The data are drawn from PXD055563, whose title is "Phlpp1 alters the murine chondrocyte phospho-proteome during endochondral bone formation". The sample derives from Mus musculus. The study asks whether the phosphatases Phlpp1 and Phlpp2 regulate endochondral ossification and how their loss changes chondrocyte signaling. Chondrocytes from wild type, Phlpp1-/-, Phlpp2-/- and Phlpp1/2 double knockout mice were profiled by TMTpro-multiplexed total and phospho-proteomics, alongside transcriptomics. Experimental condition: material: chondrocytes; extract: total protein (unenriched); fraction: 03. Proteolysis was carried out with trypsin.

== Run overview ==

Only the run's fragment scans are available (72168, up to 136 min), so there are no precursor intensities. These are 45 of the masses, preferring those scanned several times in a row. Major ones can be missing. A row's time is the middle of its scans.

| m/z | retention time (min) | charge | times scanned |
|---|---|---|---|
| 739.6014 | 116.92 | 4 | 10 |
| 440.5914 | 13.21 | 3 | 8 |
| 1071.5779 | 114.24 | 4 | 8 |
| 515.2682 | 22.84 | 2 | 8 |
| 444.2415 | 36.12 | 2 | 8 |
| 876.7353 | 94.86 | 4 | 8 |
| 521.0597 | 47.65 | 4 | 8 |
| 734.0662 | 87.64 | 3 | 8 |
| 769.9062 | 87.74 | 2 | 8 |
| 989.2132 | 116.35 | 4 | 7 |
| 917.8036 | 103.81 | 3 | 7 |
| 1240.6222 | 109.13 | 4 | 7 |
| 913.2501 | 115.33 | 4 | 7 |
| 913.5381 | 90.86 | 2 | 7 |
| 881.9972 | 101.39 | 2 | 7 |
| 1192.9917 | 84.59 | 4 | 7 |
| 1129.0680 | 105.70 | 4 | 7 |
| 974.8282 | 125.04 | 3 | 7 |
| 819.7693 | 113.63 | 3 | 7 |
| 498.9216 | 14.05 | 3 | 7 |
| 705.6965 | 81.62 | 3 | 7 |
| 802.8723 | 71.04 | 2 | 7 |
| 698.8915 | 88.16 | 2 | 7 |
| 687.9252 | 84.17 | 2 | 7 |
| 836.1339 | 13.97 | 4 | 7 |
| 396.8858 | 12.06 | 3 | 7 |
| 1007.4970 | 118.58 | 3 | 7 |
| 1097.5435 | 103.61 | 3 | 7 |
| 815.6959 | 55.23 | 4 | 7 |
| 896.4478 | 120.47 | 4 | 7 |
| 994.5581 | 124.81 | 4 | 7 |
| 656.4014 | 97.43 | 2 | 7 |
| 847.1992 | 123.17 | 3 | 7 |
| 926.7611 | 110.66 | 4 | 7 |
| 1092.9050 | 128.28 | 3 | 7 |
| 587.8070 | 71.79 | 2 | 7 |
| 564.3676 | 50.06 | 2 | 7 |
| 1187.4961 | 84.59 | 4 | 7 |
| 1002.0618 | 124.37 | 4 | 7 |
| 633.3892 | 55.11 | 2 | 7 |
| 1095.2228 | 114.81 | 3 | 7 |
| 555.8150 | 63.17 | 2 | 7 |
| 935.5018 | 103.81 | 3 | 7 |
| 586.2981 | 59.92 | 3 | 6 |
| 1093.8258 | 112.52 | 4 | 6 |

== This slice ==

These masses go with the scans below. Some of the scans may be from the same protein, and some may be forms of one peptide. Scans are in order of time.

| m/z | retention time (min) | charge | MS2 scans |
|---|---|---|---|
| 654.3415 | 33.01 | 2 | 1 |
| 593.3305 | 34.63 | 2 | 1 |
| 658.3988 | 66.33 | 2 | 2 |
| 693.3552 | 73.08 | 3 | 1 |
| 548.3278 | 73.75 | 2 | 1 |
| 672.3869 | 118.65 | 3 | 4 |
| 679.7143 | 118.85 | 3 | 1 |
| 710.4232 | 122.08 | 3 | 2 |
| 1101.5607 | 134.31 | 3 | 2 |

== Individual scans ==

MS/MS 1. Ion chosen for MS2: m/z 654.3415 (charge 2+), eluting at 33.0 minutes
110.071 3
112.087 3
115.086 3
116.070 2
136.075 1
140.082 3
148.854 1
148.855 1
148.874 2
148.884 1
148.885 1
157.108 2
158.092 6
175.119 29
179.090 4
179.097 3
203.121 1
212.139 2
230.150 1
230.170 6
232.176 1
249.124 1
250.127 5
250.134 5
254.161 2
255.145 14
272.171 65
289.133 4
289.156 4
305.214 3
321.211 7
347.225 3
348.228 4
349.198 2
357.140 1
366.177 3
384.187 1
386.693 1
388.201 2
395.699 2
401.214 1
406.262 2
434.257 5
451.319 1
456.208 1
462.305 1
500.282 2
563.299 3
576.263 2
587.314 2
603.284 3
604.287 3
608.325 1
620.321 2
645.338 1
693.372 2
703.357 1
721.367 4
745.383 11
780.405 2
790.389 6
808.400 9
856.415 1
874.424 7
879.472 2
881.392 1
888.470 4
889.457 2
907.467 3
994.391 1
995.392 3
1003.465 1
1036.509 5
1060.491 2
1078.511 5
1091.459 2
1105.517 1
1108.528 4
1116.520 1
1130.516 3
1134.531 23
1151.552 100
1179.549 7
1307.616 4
Candidate: (tmtpro)-EEGTSVEPR
P(correct): 0.99
From: Probable C-mannosyltransferase DPY19L4 (Dpy19l4, A2AJQ3)
Peak annotations: {"y1 +R": 175.119, "y2 +P": 272.171, "y3 +E": 401.214, "y4 +V": 500.282, "y5 +S": 587.314, "y7 +GT": 745.383, "y8 +E": 874.424, "b1 +(tmtpro)-E": 434.257, "b2 +E": 563.299, "b3 +G": 620.321, "b4 +T": 721.367, "b5 +S": 808.400, "b6 +V": 907.467, "b7 +E": 1036.509, "y1-18": 157.108, "y1-17": 158.092, "y2-18": 254.161, "y2-17": 255.145, "y3-17": 384.187, "y8-18": 856.415, "b4-18": 703.357, "b5-18": 790.389, "b6-18": 889.457, "a1": 406.262, "a4": 693.372, "a5": 780.405, "a6": 879.472, "p-18(2+)": 645.338, "imm. R-17": 112.087, "intact tag": 305.214}

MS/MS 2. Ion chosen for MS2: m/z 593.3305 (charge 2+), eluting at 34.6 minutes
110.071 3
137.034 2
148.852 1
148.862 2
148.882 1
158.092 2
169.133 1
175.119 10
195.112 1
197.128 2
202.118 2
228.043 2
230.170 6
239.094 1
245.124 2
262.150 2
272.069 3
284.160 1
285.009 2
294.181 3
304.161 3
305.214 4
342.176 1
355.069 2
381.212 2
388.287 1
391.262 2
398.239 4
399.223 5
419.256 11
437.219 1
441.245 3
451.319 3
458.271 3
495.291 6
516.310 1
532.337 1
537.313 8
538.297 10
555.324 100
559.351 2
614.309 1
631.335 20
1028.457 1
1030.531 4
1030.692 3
Candidate: (tmtpro)-NPDPPVSR
P(correct): 0.99
From: Putative phospholipase B-like 2 (Plbd2, Q3TCN2)
Peak annotations: {"y1 +R": 175.119, "y2 +S": 262.150, "y4 +PV": 458.271, "y5 +P": 555.324, "b1 +(tmtpro)-N": 419.256, "b2 +P": 516.310, "b3 +D": 631.335, "y1-17": 158.092, "y2-17": 245.124, "y4-17": 441.245, "y5-18": 537.313, "y5-17": 538.297, "b3-17": 614.309, "a1": 391.262, "int PV-28": 169.133, "int PP": 195.112, "int PV": 197.128, "int PVS": 284.160, "int PPV": 294.181, "int PPVS": 381.212, "intact tag": 305.214}

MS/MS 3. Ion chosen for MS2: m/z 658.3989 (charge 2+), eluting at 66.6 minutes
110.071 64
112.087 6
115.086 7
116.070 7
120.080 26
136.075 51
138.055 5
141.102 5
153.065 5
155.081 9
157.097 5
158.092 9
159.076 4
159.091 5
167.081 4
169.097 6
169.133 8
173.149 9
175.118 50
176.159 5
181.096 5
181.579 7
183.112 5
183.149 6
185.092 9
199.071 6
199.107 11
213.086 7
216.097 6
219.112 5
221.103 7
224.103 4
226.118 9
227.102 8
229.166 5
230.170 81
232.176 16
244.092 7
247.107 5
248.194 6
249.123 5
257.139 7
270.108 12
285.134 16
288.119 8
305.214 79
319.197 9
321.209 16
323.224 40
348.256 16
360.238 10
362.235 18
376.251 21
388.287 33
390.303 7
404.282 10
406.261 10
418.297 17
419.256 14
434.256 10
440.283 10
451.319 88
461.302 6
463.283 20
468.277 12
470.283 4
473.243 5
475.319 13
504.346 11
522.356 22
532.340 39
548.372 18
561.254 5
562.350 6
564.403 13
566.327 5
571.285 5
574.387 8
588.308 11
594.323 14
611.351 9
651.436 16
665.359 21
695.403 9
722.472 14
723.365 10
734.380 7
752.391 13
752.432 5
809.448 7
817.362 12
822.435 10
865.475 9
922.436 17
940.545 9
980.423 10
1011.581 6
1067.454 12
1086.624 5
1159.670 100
Candidate: (tmtpro)-ASMASLK(tmtpro)
P(correct): 0.99
From: La-related protein 7 (Larp7, Q05CL8)
Peak annotations: {"y1 +K(tmtpro)": 451.319, "y2 +L": 564.403, "y3 +S": 651.436, "y4 +A": 722.472, "y6 +SM": 940.545, "b1 +(tmtpro)-A": 376.251, "b2 +S": 463.283, "b3 +M": 594.323, "b4 +A": 665.359, "b5 +S": 752.391, "b6 +L": 865.475, "b5-18": 734.380, "a1": 348.256, "a3": 566.327, "intact tag": 305.214}

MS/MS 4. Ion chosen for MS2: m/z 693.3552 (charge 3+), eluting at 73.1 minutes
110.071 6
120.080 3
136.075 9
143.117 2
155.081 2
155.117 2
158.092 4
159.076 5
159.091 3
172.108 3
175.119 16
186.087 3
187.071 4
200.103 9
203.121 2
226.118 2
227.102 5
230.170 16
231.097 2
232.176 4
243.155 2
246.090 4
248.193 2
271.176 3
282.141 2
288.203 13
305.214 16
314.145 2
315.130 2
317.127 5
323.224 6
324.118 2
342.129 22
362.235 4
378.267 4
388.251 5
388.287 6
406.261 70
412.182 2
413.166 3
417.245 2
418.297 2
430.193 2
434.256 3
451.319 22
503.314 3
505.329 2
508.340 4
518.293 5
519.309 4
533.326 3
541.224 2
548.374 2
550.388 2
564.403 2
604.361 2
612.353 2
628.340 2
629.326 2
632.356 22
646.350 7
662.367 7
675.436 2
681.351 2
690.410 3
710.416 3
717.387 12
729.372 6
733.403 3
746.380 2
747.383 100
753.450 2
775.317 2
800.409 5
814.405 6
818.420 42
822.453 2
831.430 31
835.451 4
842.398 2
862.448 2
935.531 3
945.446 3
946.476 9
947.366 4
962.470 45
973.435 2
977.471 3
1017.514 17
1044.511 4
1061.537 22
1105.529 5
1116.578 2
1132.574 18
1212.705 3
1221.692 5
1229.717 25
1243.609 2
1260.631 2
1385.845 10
Candidate: (tmtpro)-TPEDAQAVMNAQTEIR
P(correct): 0.99
From: La-related protein 7 (Larp7, Q05CL8)
Peak annotations: {"y1 +R": 175.119, "y2 +I": 288.203, "y3 +E": 417.245, "y4 +T": 518.293, "y5 +Q": 646.350, "y6 +A": 717.387, "y7 +N": 831.430, "y8 +M": 962.470, "y9 +V": 1061.537, "y10 +A": 1132.574, "y11 +Q": 1260.631, "b1 +(tmtpro)-T": 406.261, "b2 +P": 503.314, "b3 +E": 632.356, "b4 +D": 747.383, "b5 +A": 818.420, "b6 +Q": 946.476, "b7 +A": 1017.514, "b8 +V": 1116.578, "y1-17": 158.092, "y2-17": 271.176, "y5-18": 628.340, "y5-17": 629.326, "y7-17": 814.405, "y8-17": 945.446, "y9-17": 1044.511, "y11-17": 1243.609, "b4-18": 729.372, "b5-18": 800.409, "a1": 378.267, "a3": 604.361, "int DA-28": 159.076, "int AQ-28": 172.108, "int NA": 186.087, "int DA": 187.071, "int AQ": 200.103, "int PE": 227.102, "int TE": 231.097, "int MN": 246.090, "int NAQ": 314.145, "int DAQ": 315.130, "int MNA": 317.127, "int PED-18": 324.118, "int PED": 342.129, "int PEDA": 413.166, "int AQTE": 430.193, "int PEDAQ": 541.224, "intact tag": 305.214}

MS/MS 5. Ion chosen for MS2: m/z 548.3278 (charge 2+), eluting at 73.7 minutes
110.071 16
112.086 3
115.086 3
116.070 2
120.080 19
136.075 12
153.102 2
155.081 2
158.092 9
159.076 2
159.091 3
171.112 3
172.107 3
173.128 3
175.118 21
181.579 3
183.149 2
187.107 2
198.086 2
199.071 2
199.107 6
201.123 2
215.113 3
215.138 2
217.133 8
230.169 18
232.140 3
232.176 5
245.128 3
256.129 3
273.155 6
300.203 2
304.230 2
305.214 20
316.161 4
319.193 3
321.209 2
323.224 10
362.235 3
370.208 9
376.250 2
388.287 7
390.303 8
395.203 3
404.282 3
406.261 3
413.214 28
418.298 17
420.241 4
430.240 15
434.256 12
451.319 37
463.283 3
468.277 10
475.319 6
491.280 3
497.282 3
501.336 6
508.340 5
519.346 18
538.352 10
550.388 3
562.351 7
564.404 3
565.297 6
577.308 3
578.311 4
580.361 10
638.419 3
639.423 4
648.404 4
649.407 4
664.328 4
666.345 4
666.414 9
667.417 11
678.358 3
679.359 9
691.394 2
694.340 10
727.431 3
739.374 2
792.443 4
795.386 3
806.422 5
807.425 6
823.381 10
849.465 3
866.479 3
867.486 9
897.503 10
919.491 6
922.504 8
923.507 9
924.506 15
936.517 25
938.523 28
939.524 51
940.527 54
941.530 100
Candidate: (tmtpro)-LTFPTGR
P(correct): 0.95
From: Putative phospholipase B-like 2 (Plbd2, Q3TCN2)
Peak annotations: {"y1 +R": 175.118, "y2 +G": 232.140, "y4 +PT": 430.240, "y5 +F": 577.308, "y6 +T": 678.358, "b1 +(tmtpro)-L": 418.298, "b2 +T": 519.346, "b3 +F": 666.414, "y1-17": 158.092, "y2-17": 215.113, "y3-17": 316.161, "y4-17": 413.214, "b2-18": 501.336, "b3-18": 648.404, "a1": 390.303, "a3": 638.419, "imm. R-17": 112.086, "imm. F": 120.080, "intact tag": 305.214}

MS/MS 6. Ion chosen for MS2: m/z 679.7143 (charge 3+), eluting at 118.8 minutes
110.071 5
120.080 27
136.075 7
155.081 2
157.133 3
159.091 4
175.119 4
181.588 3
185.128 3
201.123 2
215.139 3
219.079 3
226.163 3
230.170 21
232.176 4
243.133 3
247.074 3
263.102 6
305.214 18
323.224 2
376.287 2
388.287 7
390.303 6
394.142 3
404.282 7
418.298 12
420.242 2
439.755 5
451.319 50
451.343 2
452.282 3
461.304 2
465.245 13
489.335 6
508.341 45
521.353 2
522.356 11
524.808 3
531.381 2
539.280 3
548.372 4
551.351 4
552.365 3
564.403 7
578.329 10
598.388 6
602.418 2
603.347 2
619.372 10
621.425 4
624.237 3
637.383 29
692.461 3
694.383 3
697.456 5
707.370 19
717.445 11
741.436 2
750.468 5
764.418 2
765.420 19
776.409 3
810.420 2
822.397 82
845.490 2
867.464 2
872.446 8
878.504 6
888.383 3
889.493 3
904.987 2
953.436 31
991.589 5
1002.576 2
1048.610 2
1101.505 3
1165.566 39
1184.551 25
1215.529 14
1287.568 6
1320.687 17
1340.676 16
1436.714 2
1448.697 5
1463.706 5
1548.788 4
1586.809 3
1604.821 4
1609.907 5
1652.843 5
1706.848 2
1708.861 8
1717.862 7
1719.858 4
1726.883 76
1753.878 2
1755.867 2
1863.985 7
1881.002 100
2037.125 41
Candidate: (tmtpro)-LALDGATWADVFK(tmtpro) with a sodium ion in place of a proton (+21.982 Da) (unlocalised)
P(correct): 0.90
From: Putative phospholipase B-like 2 (Plbd2, Q3TCN2)
Peak annotations: {"y1 +K(tmtpro)": 451.319, "y1(2+)": 226.163, "y2 +F": 598.388, "y3 +V": 697.456, "y9": 1320.687, "y11 +LD": 1548.788, "y12(2+) +A": 810.420, "b1 +(tmtpro)-L": 418.298, "b2 +A": 489.335, "b3 +L": 602.418, "b4 +D": 717.445, "b10": 1340.676, "b12 +VF": 1586.809, "a1": 390.303, "p": 2037.125, "imm. F": 120.080, "imm. W": 159.091, "intact tag": 305.214}

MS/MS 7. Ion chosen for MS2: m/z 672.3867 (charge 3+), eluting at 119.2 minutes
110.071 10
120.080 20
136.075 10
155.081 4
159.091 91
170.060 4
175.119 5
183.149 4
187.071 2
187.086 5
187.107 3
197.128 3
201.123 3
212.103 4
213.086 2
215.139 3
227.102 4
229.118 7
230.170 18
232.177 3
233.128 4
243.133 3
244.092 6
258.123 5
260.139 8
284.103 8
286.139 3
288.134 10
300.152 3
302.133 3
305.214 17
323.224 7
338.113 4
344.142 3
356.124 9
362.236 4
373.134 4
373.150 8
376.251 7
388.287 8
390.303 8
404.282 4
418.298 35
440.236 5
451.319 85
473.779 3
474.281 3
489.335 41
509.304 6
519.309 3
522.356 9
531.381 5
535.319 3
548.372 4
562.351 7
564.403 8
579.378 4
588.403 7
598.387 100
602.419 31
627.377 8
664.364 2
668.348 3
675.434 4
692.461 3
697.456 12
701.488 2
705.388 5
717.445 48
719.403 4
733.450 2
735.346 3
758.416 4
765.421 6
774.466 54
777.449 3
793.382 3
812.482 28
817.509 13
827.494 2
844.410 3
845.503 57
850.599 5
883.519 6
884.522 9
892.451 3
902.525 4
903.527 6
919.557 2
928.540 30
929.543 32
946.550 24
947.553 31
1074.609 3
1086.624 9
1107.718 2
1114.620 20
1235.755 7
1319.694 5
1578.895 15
Compared with scan 6, the neutral mass is about 21.98 Da lighter. Recurring here: scan 6's b1, b2, b3, b4, y1, y2 and y3.
Candidate: (tmtpro)-LALDGATWADVFK(tmtpro)
P(correct): 0.99
From: Putative phospholipase B-like 2 (Plbd2, Q3TCN2)
Peak annotations: {"y1 +K(tmtpro)": 451.319, "y2 +F": 598.387, "y3 +V": 697.456, "y4 +D": 812.482, "y5 +A": 883.519, "b1 +(tmtpro)-L": 418.298, "b2 +A": 489.335, "b3 +L": 602.419, "b4 +D": 717.445, "b5 +G": 774.466, "b6 +A": 845.503, "b7 +T": 946.550, "b6-18": 827.494, "b7-18": 928.540, "b8-18": 1114.620, "a1": 390.303, "a6": 817.509, "int AD": 187.071, "int LD-28": 201.123, "int LD": 229.118, "int DGA": 244.092, "int WA": 258.123, "int TW-28": 260.139, "int LDG": 286.139, "int TW": 288.134, "int ALD": 300.152, "int WAD": 373.150, "imm. F": 120.080, "imm. W": 159.091, "intact tag": 305.214, "b7-18+i": 929.543}

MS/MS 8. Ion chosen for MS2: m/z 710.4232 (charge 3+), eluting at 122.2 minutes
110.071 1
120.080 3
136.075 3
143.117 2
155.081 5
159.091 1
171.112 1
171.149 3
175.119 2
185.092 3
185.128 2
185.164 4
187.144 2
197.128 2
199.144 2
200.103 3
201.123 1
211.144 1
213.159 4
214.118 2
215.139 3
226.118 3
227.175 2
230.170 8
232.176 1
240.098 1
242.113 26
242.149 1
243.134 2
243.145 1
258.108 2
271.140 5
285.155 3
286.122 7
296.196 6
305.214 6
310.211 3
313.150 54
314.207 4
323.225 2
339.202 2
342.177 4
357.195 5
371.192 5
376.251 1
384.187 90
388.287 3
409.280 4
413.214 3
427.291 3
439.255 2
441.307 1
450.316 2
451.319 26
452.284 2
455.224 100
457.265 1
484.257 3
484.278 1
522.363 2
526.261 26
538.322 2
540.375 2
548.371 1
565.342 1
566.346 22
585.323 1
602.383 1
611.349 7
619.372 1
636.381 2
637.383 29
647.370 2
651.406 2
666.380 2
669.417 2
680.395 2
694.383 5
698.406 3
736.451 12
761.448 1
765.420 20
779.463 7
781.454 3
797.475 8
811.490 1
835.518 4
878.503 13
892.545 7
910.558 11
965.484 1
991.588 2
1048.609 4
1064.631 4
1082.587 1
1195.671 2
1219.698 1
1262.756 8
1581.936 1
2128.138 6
Candidate: VLTILEQIPGMVVVADK(tmtpro)
P(correct): 0.99
From: Putative phospholipase B-like 2 (Plbd2, Q3TCN2)
Peak annotations: {"y1 +K(tmtpro)": 451.319, "y2 +D": 566.346, "y3 +A": 637.383, "y4 +V": 736.451, "y5 +V": 835.518, "y9": 1219.698, "b2 +VL": 213.159, "b3 +T": 314.207, "b4 +I": 427.291, "b5 +L": 540.375, "b6 +E": 669.417, "b7 +Q": 797.475, "b8 +I": 910.558, "b10 +PG": 1064.631, "b11 +M": 1195.671, "y3-18": 619.372, "y7-17": 1048.609, "b3-18": 296.196, "b4-18": 409.280, "b5-18": 522.363, "b6-18": 651.406, "b7-18": 779.463, "b8-18": 892.545, "a2": 185.164, "int PGM": 286.122, "int QIP": 339.202, "int LEQ": 371.192, "int LTIL": 441.307, "int TILE": 457.265, "int PGMVV": 484.257, "int ILEQ": 484.278, "intact tag": 305.214}

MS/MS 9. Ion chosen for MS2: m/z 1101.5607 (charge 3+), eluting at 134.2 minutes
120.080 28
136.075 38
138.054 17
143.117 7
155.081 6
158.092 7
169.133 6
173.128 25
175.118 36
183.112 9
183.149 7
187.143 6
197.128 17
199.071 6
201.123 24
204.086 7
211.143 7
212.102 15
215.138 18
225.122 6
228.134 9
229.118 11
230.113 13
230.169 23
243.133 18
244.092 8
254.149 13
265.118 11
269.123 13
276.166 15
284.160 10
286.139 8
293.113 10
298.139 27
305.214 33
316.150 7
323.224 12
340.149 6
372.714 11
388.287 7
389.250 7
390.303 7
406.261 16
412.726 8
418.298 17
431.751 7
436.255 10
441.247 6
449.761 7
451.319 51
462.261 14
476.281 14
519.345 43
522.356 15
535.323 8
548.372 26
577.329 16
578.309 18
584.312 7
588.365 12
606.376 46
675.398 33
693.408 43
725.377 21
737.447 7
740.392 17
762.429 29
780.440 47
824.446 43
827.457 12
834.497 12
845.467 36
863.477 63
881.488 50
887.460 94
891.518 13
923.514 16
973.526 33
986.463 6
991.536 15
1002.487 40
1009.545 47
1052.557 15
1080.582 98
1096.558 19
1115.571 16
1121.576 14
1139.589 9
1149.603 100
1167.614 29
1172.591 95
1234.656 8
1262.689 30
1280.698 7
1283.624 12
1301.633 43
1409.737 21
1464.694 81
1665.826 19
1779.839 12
Candidate: unknown
Some peaks fit a peptide that may have been co-isolated: (tmtpro)-TLSSSTQASIEIDSLYEGIDFYTSITR, 3+, precursor 1101.23. Ions: y1 175.118, y2 276.166, y3 389.250, y4 476.281, b2 519.345, y5 577.329, b3 606.376, b4 693.408, y6 740.392, b5 780.440, b6 881.488, y7 887.460, y8 1002.487, b7 1009.545, b8 1080.582, y9 1115.571, b9 1167.614, y10 1172.591, b10 1280.698, y11 1301.633, b11 1409.737, y12 1464.694, y15 1779.839

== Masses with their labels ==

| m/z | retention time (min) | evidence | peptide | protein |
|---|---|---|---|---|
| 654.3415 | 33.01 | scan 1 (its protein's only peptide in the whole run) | (tmtpro)-EEGTSVEPR | Dpy19l4 (rests on one peptide) |
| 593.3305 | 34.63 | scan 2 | (tmtpro)-NPDPPVSR | Plbd2 |
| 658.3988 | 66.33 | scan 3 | (tmtpro)-ASMASLK(tmtpro) | Larp7 |
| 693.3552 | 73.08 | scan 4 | (tmtpro)-TPEDAQAVMNAQTEIR | Larp7 |
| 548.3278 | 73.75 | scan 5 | (tmtpro)-LTFPTGR | Plbd2 |
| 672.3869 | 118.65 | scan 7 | (tmtpro)-LALDGATWADVFK(tmtpro) | Plbd2 |
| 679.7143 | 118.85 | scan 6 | (tmtpro)-LALDGATWADVFK(tmtpro) + a sodium ion in place of a proton (+21.982 Da) (site open) | Plbd2 |
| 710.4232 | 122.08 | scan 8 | VLTILEQIPGMVVVADK(tmtpro) | Plbd2 |
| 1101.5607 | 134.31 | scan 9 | no label | - |

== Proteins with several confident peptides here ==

- Scans 2, 5, 6, 7 and 8: 4 peptides of Putative phospholipase B-like 2 (Plbd2, Q3TCN2). These scans cover residues 58-65, 205-211, 360-372 and 402-418 of its 594 residues.
- Scans 3 and 4: 2 peptides of La-related protein 7 (Larp7, Q05CL8). These scans cover residues 393-399 and 487-502 of its 570 residues.